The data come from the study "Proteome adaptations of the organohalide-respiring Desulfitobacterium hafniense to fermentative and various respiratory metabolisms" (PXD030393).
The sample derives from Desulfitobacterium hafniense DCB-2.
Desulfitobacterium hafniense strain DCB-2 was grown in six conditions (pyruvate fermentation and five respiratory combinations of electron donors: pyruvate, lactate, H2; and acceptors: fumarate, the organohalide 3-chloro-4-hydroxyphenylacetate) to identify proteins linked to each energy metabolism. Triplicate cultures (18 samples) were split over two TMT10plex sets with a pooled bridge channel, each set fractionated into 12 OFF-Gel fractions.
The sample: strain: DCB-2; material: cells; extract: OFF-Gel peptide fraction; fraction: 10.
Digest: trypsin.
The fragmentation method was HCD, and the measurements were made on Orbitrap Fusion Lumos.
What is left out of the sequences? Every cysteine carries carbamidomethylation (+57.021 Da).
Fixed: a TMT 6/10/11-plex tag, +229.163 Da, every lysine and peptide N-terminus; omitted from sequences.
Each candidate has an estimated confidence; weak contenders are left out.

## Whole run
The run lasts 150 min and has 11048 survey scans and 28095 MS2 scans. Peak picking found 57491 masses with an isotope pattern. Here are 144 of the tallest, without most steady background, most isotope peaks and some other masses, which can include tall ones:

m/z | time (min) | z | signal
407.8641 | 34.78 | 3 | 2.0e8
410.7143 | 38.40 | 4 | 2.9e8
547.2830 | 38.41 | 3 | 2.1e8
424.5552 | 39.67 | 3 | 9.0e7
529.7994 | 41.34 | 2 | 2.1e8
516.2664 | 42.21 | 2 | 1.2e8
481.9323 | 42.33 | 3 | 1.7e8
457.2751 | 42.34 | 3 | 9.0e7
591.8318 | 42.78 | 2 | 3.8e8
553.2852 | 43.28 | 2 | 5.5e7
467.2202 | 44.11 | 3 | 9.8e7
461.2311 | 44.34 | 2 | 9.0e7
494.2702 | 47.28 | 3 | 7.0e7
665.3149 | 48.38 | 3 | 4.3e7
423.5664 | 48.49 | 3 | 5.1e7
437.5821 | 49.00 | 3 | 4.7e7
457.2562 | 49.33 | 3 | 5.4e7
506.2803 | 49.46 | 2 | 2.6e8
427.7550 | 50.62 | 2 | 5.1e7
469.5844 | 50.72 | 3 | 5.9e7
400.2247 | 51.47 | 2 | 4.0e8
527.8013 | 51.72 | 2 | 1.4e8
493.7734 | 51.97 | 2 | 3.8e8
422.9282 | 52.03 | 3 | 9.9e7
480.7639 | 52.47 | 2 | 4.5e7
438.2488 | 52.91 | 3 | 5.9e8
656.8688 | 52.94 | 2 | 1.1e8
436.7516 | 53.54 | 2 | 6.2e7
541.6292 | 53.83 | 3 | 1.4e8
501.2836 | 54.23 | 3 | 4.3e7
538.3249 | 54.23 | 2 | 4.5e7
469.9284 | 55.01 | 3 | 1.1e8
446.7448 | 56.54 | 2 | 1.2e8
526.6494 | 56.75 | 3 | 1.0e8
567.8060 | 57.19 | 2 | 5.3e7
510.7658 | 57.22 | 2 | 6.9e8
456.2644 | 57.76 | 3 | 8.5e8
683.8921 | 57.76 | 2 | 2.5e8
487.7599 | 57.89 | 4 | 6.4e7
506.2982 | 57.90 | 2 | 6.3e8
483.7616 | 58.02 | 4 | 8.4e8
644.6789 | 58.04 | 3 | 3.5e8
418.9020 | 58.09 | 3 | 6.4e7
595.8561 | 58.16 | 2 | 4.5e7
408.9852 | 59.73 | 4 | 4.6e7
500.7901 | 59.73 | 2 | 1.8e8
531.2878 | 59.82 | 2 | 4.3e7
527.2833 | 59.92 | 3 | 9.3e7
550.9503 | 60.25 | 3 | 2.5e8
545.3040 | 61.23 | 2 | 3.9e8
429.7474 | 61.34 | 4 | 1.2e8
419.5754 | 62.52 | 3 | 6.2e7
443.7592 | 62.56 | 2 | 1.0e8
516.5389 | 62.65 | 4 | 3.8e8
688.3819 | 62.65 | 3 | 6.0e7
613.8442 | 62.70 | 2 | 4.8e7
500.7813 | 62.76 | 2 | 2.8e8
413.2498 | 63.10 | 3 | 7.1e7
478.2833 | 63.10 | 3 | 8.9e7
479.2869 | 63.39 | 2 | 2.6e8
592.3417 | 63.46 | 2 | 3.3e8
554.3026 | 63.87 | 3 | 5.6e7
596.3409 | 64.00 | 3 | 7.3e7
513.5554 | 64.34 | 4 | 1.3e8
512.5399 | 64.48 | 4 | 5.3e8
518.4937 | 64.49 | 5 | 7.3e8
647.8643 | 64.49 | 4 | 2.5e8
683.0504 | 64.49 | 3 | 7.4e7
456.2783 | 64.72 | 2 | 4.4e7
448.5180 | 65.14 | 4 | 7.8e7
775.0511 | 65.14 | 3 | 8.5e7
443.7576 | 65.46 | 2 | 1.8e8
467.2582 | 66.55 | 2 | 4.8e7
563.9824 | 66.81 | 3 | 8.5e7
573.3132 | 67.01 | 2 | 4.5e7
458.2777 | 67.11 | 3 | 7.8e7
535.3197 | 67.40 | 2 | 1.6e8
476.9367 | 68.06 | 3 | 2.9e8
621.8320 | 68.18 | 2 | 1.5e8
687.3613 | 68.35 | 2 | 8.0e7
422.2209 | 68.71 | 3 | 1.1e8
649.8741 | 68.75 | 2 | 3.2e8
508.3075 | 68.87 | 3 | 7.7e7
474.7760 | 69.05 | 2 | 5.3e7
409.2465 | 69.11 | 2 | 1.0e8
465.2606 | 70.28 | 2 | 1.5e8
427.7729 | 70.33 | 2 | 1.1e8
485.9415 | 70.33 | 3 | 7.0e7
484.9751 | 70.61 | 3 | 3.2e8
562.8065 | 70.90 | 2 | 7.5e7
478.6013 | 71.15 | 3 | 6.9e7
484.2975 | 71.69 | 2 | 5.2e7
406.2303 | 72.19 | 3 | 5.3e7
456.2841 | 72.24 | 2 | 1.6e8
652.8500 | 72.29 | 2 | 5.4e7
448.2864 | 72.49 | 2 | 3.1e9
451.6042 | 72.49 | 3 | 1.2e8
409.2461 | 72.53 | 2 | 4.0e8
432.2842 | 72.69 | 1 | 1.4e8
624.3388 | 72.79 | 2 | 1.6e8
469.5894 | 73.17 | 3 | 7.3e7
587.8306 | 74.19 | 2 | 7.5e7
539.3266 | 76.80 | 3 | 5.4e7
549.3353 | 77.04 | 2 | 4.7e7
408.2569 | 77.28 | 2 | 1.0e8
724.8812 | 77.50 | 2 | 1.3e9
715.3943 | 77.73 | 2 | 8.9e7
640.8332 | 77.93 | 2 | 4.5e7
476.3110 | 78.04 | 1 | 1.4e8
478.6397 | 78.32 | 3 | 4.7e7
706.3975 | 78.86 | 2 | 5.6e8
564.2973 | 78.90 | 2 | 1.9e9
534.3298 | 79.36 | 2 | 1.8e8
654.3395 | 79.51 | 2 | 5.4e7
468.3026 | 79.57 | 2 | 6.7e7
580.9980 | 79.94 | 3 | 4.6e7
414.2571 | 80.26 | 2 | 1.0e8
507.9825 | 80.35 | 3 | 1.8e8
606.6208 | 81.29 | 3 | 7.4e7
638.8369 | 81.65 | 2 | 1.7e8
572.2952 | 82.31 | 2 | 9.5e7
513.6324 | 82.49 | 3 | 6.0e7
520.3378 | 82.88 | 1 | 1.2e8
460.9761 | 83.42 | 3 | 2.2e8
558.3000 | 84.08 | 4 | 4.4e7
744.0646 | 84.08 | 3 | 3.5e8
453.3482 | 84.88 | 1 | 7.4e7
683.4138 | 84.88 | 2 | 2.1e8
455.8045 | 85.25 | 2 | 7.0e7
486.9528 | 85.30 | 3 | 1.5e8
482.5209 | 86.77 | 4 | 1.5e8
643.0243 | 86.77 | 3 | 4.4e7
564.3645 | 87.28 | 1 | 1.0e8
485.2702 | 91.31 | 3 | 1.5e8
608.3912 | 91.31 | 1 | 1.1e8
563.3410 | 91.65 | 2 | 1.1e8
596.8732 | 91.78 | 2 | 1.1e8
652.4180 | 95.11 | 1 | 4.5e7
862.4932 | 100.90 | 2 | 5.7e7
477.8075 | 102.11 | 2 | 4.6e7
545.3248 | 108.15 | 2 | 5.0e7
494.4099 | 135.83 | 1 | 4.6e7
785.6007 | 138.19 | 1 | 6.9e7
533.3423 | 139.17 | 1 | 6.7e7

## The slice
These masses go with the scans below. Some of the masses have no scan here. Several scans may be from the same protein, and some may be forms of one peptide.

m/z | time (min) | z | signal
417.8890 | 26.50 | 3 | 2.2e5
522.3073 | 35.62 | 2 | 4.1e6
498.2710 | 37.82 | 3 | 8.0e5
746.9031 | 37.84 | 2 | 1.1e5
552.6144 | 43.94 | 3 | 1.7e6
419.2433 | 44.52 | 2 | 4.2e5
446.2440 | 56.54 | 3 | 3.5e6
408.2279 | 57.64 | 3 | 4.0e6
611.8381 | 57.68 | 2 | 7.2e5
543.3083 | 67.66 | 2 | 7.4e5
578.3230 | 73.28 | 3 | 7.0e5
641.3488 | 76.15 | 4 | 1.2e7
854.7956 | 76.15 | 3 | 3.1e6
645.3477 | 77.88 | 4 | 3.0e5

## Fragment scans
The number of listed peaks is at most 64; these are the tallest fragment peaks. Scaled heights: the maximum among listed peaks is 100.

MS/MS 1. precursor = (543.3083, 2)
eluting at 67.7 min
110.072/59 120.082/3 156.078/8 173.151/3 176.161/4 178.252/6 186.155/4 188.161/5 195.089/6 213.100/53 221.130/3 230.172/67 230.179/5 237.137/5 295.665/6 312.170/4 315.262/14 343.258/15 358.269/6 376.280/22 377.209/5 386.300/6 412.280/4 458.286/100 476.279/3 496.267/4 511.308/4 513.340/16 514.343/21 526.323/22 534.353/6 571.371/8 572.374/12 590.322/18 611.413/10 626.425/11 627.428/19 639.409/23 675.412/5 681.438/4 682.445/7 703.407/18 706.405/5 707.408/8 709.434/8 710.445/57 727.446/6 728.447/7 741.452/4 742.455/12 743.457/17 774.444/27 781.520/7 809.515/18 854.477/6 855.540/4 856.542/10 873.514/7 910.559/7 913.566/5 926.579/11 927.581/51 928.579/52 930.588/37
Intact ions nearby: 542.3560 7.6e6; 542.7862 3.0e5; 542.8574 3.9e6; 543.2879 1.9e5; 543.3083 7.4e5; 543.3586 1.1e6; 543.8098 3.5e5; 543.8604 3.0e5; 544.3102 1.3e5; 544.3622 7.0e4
Sequence: M[+15.9949]VNIAVHG
Est. probability: 0.99
Alternatives: n/a
Source protein: Carbon monoxide dehydrogenase (Dhaf_2798, B8FXA3)
Peak identities:
213.100 → y2
312.170 → y3
377.209 → b1
476.279 → b2
590.322 → b3
703.407 → b4
774.444 → b5
873.514 → b6
195.089 → y2-H2O
412.280 → b2-CH4SO
526.323 → b3-CH4SO
639.409 → b4-CH4SO
710.445 → b5-CH4SO
809.515 → b6-CH4SO
675.412 → a4
511.308 → precursor-CH4SO^2
110.072 → imm(H)
230.172 → whole tag

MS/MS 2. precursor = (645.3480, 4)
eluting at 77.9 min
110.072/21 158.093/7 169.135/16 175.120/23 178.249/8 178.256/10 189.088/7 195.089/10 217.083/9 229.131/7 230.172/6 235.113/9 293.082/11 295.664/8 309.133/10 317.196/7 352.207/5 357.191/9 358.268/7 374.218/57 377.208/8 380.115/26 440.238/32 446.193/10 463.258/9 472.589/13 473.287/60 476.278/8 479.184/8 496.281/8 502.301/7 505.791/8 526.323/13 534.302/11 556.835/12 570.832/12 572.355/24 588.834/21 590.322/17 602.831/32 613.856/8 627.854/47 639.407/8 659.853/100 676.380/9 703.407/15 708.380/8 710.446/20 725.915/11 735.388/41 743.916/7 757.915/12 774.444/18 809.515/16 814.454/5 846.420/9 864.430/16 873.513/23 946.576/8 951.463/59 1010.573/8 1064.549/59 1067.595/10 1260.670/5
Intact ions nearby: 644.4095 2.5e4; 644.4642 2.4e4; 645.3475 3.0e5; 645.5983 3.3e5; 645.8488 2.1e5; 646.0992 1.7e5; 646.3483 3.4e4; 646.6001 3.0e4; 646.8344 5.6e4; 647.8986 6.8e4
Relative to scan 1, this peptide measures about 1492.76 Da heavier. Shared peaks include that scan's b1, b2, b3, b4, b5 and b6.
Sequence: M[+15.9949]VNIAVHGHNPVLSEM[+31.9898]VVGAAR
Est. probability: 0.90
Alternatives: n/a
Source protein: Carbon monoxide dehydrogenase (Dhaf_2798, B8FXA3)
Peak identities:
175.120 → y1
317.196 → y3
374.218 → y4
473.287 → y5
572.355 → y6
735.388 → y7
864.430 → y8
951.463 → y9
1064.549 → y10
1260.670 → y12
377.208 → b1
476.278 → b2
590.322 → b3
703.407 → b4
774.444 → b5
873.513 → b6
1010.573 → b7
505.791 → b7^2
1067.595 → b8
534.302 → b8^2
602.831 → b9^2
659.853 → b10^2
440.238 → b10^3
708.380 → b11^2
472.589 → b11^3
757.915 → b12^2
814.454 → b13^2
158.093 → y1-NH3
229.131 → y2-NH3
357.191 → y4-NH3
846.420 → y8-H2O
526.323 → b3-CH4SO
639.407 → b4-CH4SO
710.446 → b5-CH4SO
809.515 → b6-CH4SO
946.576 → b7-CH4SO
189.088 → int. SE-CO
195.089 → int. HG
217.083 → int. SE
293.082 → int. EM[+31.9898]
309.133 → int. GHN
380.115 → int. SEM[+31.9898]
446.193 → int. HGHN
479.184 → int. SEM[+31.9898]V
110.072 → imm(H)
230.172 → whole tag

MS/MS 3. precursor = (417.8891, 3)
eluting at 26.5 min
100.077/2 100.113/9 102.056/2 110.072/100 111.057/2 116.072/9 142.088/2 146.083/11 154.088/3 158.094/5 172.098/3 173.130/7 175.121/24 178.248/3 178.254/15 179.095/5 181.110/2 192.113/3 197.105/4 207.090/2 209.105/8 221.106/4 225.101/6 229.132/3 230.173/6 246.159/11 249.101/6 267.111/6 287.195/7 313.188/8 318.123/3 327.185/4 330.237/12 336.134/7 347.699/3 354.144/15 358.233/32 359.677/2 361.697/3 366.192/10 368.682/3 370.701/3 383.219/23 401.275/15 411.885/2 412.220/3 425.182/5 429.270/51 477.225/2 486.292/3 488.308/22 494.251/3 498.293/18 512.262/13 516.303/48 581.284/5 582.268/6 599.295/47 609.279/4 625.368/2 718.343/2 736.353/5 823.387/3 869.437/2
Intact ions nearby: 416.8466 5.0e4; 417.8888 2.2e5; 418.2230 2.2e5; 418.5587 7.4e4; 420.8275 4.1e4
Sequence: GAASHSEHAR
Est. probability: 0.99
Alternatives: n/a
Source protein: Carbon monoxide dehydrogenase (Dhaf_2798, B8FXA3)
Peak identities:
175.121 → y1
246.159 → y2
383.219 → y3
192.113 → y3^2
512.262 → y4
599.295 → y5
736.353 → y6
368.682 → y6^2
823.387 → y7
287.195 → b1
358.233 → b2
429.270 → b3
516.303 → b4
327.185 → b5^2
370.701 → b6^2
869.437 → b7
158.094 → y1-NH3
229.132 → y2-NH3
366.192 → y3-NH3
494.251 → y4-H2O
581.284 → y5-H2O
582.268 → y5-NH3
718.343 → y6-H2O
359.677 → y6-H2O^2
498.293 → b4-H2O
361.697 → b6-H2O^2
330.237 → a2
401.275 → a3
488.308 → a4
411.885 → precursor-H2O^3
181.110 → int. HA-CO
197.105 → int. SH-CO
207.090 → int. SH-H2O
209.105 → int. HA
225.101 → int. SH
249.101 → int. EH-H2O
267.111 → int. EH
336.134 → int. HSE-H2O
354.144 → int. HSE
425.182 → int. SEHA
102.056 → imm(E)
110.072 → imm(H)
230.173 → whole tag
412.220 → precursor-H2O^3 13C

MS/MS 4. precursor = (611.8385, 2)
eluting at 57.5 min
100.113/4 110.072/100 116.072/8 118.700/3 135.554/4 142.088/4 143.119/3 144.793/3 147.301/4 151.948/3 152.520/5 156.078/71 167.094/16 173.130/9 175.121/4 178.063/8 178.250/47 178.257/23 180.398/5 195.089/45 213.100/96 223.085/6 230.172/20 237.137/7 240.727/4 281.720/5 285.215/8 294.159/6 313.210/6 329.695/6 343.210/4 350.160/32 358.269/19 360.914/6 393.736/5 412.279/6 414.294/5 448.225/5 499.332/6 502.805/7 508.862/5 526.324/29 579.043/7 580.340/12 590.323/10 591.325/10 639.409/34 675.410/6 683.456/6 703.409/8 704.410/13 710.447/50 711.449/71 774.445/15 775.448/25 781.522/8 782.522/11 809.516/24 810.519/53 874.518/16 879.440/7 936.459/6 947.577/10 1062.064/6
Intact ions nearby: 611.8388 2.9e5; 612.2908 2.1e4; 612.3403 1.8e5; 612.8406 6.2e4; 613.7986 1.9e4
Relative to scan 1, this peptide measures about 137.06 Da heavier. Recurring here: scan 1's b3, b4 and b5. Moved by the same mass: scan 1's y2 to 350.160 (y3 here).
Sequence: M[+15.9949]VNIAVHGH
Est. probability: 0.99
Alternatives: n/a
Source protein: Carbon monoxide dehydrogenase (Dhaf_2798, B8FXA3)
Peak identities:
156.078 → y1
213.100 → y2
350.160 → y3
590.323 → b3
703.409 → b4
774.445 → b5
195.089 → y2-H2O
412.279 → b2-CH4SO
526.324 → b3-CH4SO
639.409 → b4-CH4SO
710.447 → b5-CH4SO
809.516 → b6-CH4SO
675.410 → a4
294.159 → int. VHG
110.072 → imm(H)
230.172 → whole tag

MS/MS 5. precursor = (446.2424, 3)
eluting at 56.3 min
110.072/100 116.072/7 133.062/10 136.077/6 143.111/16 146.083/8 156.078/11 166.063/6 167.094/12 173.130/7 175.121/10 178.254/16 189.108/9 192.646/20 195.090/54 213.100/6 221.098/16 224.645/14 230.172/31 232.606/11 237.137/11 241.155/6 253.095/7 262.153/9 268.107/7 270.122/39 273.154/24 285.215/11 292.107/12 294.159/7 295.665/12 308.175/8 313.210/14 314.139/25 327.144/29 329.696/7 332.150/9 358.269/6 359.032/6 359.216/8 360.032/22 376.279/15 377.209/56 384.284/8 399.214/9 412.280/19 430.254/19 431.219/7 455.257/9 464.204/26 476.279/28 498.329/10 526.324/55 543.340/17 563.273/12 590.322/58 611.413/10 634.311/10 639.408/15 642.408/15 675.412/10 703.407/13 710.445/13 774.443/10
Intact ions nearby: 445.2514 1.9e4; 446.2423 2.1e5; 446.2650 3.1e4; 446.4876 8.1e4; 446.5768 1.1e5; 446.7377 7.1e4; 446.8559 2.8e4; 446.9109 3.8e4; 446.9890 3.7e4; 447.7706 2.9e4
Against scan 4, this peptide measures about 114.04 Da heavier. The peaks in common include scan 4's b3, b4 and b5. Shifted by that mass: that scan's y1 to 270.122 (y2 here), y2 to 327.144 (y3 here), y3 to 464.204 (y4 here).
Sequence: M[+15.9949]VNIAVHGHN
Est. probability: 0.99
Alternatives: n/a
Source protein: Carbon monoxide dehydrogenase (Dhaf_2798, B8FXA3)
Peak identities:
133.062 → y1
270.122 → y2
327.144 → y3
464.204 → y4
232.606 → y4^2
563.273 → y5
634.311 → y6
431.219 → y8^2
377.209 → b1
476.279 → b2
590.322 → b3
703.407 → b4
774.443 → b5
253.095 → y2-NH3
412.280 → b2-CH4SO
526.324 → b3-CH4SO
639.408 → b4-CH4SO
710.445 → b5-CH4SO
675.412 → a4
294.159 → int. VHG
308.175 → int. AVH
332.150 → int. HGH
110.072 → imm(H)
230.172 → whole tag

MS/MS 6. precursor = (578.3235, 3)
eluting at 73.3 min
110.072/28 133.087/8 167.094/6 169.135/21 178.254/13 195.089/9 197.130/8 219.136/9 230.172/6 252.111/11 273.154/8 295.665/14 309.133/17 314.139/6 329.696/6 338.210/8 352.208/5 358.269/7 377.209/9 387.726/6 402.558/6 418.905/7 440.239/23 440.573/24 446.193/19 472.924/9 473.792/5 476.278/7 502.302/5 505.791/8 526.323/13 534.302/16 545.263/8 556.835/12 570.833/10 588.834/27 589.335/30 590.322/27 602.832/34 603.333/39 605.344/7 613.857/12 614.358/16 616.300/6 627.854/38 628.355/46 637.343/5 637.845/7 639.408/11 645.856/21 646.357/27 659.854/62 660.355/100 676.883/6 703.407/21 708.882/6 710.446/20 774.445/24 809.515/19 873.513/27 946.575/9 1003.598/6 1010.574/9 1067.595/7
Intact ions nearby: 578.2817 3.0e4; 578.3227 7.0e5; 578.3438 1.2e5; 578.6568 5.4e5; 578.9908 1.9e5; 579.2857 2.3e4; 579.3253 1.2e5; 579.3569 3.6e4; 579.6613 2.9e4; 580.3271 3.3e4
Compared with scan 5, this peptide measures about 396.24 Da heavier. Recurring here: that scan's b1, b2, b3, b4 and b5.
Sequence: M[+15.9949]VNIAVHGHNPVLS
Est. probability: 0.99
Alternatives: n/a
Source protein: Carbon monoxide dehydrogenase (Dhaf_2798, B8FXA3)
Peak identities:
219.136 → y2
377.209 → b1
476.278 → b2
590.322 → b3
703.407 → b4
774.445 → b5
873.513 → b6
1010.574 → b7
505.791 → b7^2
1067.595 → b8
534.302 → b8^2
602.832 → b9^2
659.854 → b10^2
526.323 → b3-CH4SO
639.408 → b4-CH4SO
710.446 → b5-CH4SO
809.515 → b6-CH4SO
946.575 → b7-CH4SO
1003.598 → b8-CH4SO
309.133 → int. GHN
446.193 → int. HGHN
110.072 → imm(H)
230.172 → whole tag
603.333 → b9^2 13C
660.355 → b10^2 13C

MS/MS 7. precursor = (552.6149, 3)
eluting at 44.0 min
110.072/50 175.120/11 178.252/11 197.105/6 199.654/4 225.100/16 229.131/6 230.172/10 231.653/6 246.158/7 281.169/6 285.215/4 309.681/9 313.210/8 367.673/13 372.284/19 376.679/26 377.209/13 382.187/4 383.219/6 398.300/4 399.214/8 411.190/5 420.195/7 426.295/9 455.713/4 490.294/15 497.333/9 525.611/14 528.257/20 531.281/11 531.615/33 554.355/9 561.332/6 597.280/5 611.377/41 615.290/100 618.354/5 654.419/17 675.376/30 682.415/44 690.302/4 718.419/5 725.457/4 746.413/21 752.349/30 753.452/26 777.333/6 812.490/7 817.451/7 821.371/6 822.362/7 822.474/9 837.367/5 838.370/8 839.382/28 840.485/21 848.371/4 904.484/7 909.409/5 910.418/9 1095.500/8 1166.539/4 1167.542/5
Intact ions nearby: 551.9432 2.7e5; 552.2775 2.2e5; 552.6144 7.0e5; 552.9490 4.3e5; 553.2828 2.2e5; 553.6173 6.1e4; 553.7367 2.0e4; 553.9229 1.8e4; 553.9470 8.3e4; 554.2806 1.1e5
Sequence: M[+15.9949]IAGGAASHSEH[+15.9949]AR
Est. probability: 0.75
Alternatives: n/a
Source protein: Carbon monoxide dehydrogenase (Dhaf_2798, B8FXA3), if the peptide is right
Peak identities:
175.120 → y1
246.158 → y2
399.214 → y3
528.257 → y4
615.290 → y5
752.349 → y6
376.679 → y6^2
839.382 → y7
420.195 → y7^2
910.418 → y8
455.713 → y8^2
1095.500 → y11
1166.539 → y12
377.209 → b1
490.294 → b2
561.332 → b3
618.354 → b4
675.376 → b5
746.413 → b6
817.451 → b7
904.484 → b8
229.131 → y2-NH3
382.187 → y3-NH3
597.280 → y5-H2O
367.673 → y6-H2O^2
821.371 → y7-H2O
822.362 → y7-NH3
411.190 → y7-H2O^2
426.295 → b2-CH4SO
497.333 → b3-CH4SO
554.355 → b4-CH4SO
611.377 → b5-CH4SO
682.415 → b6-CH4SO
753.452 → b7-CH4SO
840.485 → b8-CH4SO
718.419 → a6
531.281 → precursor-CH4SO^3
197.105 → int. SH-CO
225.100 → int. SH
110.072 → imm(H)
230.172 → whole tag
1167.542 → y12 13C

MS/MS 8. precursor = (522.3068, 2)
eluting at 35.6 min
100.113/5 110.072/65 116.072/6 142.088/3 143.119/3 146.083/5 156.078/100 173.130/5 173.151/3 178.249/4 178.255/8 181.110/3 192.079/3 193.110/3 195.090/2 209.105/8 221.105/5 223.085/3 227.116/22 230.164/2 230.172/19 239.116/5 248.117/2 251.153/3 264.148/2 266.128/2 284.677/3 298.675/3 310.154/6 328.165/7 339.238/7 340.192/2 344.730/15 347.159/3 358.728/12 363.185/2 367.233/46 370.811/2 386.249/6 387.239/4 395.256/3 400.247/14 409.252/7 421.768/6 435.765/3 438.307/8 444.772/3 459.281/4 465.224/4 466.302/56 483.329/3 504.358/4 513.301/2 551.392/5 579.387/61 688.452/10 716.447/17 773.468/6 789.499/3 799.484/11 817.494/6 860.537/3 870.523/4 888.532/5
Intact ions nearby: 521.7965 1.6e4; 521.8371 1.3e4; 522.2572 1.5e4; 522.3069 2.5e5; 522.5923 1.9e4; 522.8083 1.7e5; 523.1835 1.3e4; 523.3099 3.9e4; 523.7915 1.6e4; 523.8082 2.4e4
Sequence: HVLHTAH
Est. probability: 0.98
Alternatives: n/a
Source protein: Carbon monoxide dehydrogenase (Dhaf_2798, B8FXA3)
Peak identities:
156.078 → y1
227.116 → y2
328.165 → y3
465.224 → y4
367.233 → b1
466.302 → b2
579.387 → b3
716.447 → b4
358.728 → b4^2
817.494 → b5
409.252 → b5^2
888.532 → b6
444.772 → b6^2
209.105 → y2-H2O
310.154 → y3-H2O
799.484 → b5-H2O
400.247 → b5-H2O^2
870.523 → b6-H2O
435.765 → b6-H2O^2
339.238 → a1
438.307 → a2
551.392 → a3
688.452 → a4
789.499 → a5
860.537 → a6
513.301 → precursor-H2O^2
221.105 → int. HT-H2O
239.116 → int. HT
251.153 → int. LH
110.072 → imm(H)
230.172 → whole tag

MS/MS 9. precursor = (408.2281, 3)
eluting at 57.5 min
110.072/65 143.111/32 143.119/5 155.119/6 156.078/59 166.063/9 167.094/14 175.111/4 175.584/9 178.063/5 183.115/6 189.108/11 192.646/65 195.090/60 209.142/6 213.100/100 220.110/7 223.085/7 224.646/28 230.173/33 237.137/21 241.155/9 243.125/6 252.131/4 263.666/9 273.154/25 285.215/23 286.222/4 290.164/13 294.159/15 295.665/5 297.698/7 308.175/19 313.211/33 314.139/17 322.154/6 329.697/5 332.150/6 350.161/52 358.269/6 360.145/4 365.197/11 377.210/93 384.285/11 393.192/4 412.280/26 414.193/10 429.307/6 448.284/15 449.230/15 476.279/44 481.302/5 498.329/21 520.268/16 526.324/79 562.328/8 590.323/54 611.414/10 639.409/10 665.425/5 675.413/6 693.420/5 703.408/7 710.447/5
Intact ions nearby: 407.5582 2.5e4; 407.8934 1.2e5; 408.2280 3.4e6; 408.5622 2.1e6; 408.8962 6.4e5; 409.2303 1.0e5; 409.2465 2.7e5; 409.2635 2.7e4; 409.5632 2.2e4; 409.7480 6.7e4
The same neutral mass as scan 4, at another charge and at about the same time. Shared peaks include scan 4's b3, b4, y1, y2 and y3.
Sequence: M[+15.9949]VNIAVHGH
Est. probability: 0.99
Alternatives: n/a
Source protein: Carbon monoxide dehydrogenase (Dhaf_2798, B8FXA3)
Peak identities:
156.078 → y1
213.100 → y2
350.161 → y3
175.584 → y3^2
449.230 → y4
520.268 → y5
377.210 → b1
476.279 → b2
590.323 → b3
703.408 → b4
195.090 → y2-H2O
332.150 → y3-H2O
412.280 → b2-CH4SO
526.324 → b3-CH4SO
639.409 → b4-CH4SO
710.447 → b5-CH4SO
448.284 → a2
562.328 → a3
675.413 → a4
209.142 → int. VH-CO
237.137 → int. VH
294.159 → int. VHG
308.175 → int. AVH
365.197 → int. AVHG
110.072 → imm(H)
230.173 → whole tag

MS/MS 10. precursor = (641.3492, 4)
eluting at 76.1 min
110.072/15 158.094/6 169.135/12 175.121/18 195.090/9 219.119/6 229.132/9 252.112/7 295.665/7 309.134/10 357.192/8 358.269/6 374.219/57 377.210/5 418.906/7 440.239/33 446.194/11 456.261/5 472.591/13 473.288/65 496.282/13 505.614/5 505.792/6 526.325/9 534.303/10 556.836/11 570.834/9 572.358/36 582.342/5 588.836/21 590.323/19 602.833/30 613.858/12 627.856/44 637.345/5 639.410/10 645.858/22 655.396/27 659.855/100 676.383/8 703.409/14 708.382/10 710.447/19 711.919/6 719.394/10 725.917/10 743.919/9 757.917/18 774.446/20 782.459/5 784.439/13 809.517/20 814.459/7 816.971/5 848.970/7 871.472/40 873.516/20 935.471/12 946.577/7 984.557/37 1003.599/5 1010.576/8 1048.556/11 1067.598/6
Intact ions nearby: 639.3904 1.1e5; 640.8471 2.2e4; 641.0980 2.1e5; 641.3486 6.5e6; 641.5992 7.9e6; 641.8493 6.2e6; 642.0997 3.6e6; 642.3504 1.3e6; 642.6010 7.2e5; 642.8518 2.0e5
Relative to scan 2, this peptide measures about 16.00 Da lighter. Shared peaks include scan 2's b11^2, b11^3, b12^2, b13^2, y1, y4, y5 and y6. Moved by the same mass: that scan's y7 to 719.394, y9 to 935.471, y10 to 1048.556.
Sequence: M[+15.9949]VNIAVHGHNPVLSEM[+15.9949]VVGAAR
Est. probability: 0.99
Alternatives: n/a
Source protein: Carbon monoxide dehydrogenase (Dhaf_2798, B8FXA3)
Peak identities:
175.121 → y1
374.219 → y4
473.288 → y5
572.358 → y6
719.394 → y7
935.471 → y9
1048.556 → y10
377.210 → b1
590.323 → b3
703.409 → b4
774.446 → b5
873.516 → b6
1010.576 → b7
505.792 → b7^2
1067.598 → b8
534.303 → b8^2
602.833 → b9^2
659.855 → b10^2
440.239 → b10^3
708.382 → b11^2
472.591 → b11^3
757.917 → b12^2
505.614 → b12^3
814.459 → b13^2
158.094 → y1-NH3
229.132 → y2-NH3
357.192 → y4-NH3
456.261 → y5-NH3
655.396 → y7-CH4SO
784.439 → y8-CH4SO
871.472 → y9-CH4SO
984.557 → y10-CH4SO
526.325 → b3-CH4SO
639.410 → b4-CH4SO
710.447 → b5-CH4SO
809.517 → b6-CH4SO
946.577 → b7-CH4SO
1003.599 → b8-CH4SO
848.970 → b14-H2O^2
195.090 → int. HG
252.112 → int. HN
309.134 → int. GHN
446.194 → int. HGHN
110.072 → imm(H)

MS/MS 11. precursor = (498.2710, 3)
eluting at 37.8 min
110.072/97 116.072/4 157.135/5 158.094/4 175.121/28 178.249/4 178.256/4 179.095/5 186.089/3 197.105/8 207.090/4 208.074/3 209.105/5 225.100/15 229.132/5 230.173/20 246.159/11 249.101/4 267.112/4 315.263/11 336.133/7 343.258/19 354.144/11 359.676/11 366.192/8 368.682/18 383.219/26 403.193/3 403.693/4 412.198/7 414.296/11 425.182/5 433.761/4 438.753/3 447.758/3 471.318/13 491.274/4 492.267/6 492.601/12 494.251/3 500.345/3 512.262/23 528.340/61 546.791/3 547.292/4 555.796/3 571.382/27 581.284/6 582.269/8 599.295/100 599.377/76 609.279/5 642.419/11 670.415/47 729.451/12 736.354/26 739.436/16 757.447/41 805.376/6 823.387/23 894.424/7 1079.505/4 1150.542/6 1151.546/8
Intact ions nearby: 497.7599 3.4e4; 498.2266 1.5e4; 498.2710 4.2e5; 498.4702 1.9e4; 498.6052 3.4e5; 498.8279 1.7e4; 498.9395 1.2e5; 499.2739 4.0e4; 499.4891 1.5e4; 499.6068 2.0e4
Compared with scan 3, this peptide measures about 241.15 Da heavier. The peaks in common include scan 3's y1, y2, y3, y4, y5, y6, y6^2 and y7. Shifted by that mass, divided by the ion's charge: that scan's b1 to 528.340 (b4 here), b2 to 599.377 (b5 here), b3 to 670.415 (b6 here), b4 to 757.447 (b7 here), b5^2 to 447.758 (b8^2 here).
Sequence: IAGGAASHSEHAR
Est. probability: 0.99
Alternatives: n/a
Source protein: Carbon monoxide dehydrogenase (Dhaf_2798, B8FXA3)
Peak identities:
175.121 → y1
246.159 → y2
383.219 → y3
512.262 → y4
599.295 → y5
736.354 → y6
368.682 → y6^2
823.387 → y7
412.198 → y7^2
894.424 → y8
1079.505 → y11
1150.542 → y12
343.258 → b1
414.296 → b2
471.318 → b3
528.340 → b4
599.377 → b5
670.415 → b6
757.447 → b7
447.758 → b8^2
491.274 → b9^2
555.796 → b10^2
158.094 → y1-NH3
229.132 → y2-NH3
366.192 → y3-NH3
494.251 → y4-H2O
581.284 → y5-H2O
582.269 → y5-NH3
359.676 → y6-H2O^2
805.376 → y7-H2O
403.193 → y7-H2O^2
739.436 → b7-H2O
438.753 → b8-H2O^2
546.791 → b10-H2O^2
315.263 → a1
500.345 → a4
571.382 → a5
642.419 → a6
729.451 → a7
492.267 → precursor-H2O^3
186.089 → int. AGG
197.105 → int. SH-CO
207.090 → int. SH-H2O
209.105 → int. HA
225.100 → int. SH
249.101 → int. EH-H2O
267.112 → int. EH
336.133 → int. HSE-H2O
354.144 → int. HSE
425.182 → int. SEHA
110.072 → imm(H)
230.173 → whole tag
547.292 → b10-H2O^2 13C
1151.546 → y12 13C

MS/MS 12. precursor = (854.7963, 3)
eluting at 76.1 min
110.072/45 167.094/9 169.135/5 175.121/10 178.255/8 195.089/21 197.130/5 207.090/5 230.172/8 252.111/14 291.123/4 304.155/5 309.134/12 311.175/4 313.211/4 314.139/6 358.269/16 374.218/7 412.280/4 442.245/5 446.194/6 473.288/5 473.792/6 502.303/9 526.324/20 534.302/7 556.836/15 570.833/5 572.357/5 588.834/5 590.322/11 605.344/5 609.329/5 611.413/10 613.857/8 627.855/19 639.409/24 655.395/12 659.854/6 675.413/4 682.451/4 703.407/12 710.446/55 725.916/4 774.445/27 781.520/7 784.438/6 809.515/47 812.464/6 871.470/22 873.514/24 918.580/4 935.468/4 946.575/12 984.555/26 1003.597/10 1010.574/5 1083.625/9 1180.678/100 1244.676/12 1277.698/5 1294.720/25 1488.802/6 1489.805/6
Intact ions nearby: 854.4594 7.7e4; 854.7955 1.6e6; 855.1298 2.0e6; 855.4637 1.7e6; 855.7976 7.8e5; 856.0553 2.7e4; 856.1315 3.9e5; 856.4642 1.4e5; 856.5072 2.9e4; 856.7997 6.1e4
Same neutral mass as scan 10, in a different charge state and at about the same time. Shared peaks include that scan's b7, b8^2, b10^2, y1, y4, y5, y6 and y9.
Sequence: M[+15.9949]VNIAVHGHNPVLSEM[+15.9949]VVGAAR
Est. probability: 0.99
Alternatives: n/a
Source protein: Carbon monoxide dehydrogenase (Dhaf_2798, B8FXA3)
Peak identities:
175.121 → y1
374.218 → y4
473.288 → y5
572.357 → y6
935.468 → y9
1244.676 → y12
590.322 → b3
703.407 → b4
774.445 → b5
873.514 → b6
1010.574 → b7
534.302 → b8^2
659.854 → b10^2
655.395 → y7-CH4SO
784.438 → y8-CH4SO
871.470 → y9-CH4SO
984.555 → y10-CH4SO
1083.625 → y11-CH4SO
1180.678 → y12-CH4SO
1294.720 → y13-CH4SO
1488.802 → y15-CH4SO
412.280 → b2-CH4SO
526.324 → b3-CH4SO
639.409 → b4-CH4SO
710.446 → b5-CH4SO
809.515 → b6-CH4SO
946.575 → b7-CH4SO
1003.597 → b8-CH4SO
675.413 → a4
309.134 → int. GHN
311.175 → int. NPV
446.194 → int. HGHN
110.072 → imm(H)
230.172 → whole tag
1489.805 → y15-CH4SO 13C

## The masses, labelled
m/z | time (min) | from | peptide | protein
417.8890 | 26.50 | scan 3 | GAASHSEHAR | Carbon monoxide dehydrogenase (B8FXA3)
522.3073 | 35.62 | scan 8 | HVLHTAH | Carbon monoxide dehydrogenase (B8FXA3)
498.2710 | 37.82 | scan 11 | IAGGAASHSEHAR | Carbon monoxide dehydrogenase (B8FXA3)
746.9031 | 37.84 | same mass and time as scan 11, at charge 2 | IAGGAASHSEHAR | Carbon monoxide dehydrogenase (B8FXA3)
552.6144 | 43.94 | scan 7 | M[+15.9949]IAGGAASHSEH[+15.9949]AR (uncertain) | Carbon monoxide dehydrogenase (B8FXA3), if the peptide is right
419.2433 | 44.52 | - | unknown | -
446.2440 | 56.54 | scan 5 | M[+15.9949]VNIAVHGHN | Carbon monoxide dehydrogenase (B8FXA3)
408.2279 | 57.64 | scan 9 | M[+15.9949]VNIAVHGH | Carbon monoxide dehydrogenase (B8FXA3)
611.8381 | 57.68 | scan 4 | M[+15.9949]VNIAVHGH | Carbon monoxide dehydrogenase (B8FXA3)
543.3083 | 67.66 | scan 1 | M[+15.9949]VNIAVHG | Carbon monoxide dehydrogenase (B8FXA3)
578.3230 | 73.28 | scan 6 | M[+15.9949]VNIAVHGHNPVLS | Carbon monoxide dehydrogenase (B8FXA3)
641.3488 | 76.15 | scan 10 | M[+15.9949]VNIAVHGHNPVLSEM[+15.9949]VVGAAR | Carbon monoxide dehydrogenase (B8FXA3)
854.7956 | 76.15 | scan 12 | M[+15.9949]VNIAVHGHNPVLSEM[+15.9949]VVGAAR | Carbon monoxide dehydrogenase (B8FXA3)
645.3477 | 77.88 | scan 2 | M[+15.9949]VNIAVHGHNPVLSEM[+31.9898]VVGAAR | Carbon monoxide dehydrogenase (B8FXA3)

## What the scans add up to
- Scans 1, 2, 3, 4, 5, 6, 8, 9, 10, 11 and 12: 8 peptides of Carbon monoxide dehydrogenase (Dhaf_2798, B8FXA3). These scans cover residues 106-125 and 274-295 of its 672 residues. Scan 7 may belong here too.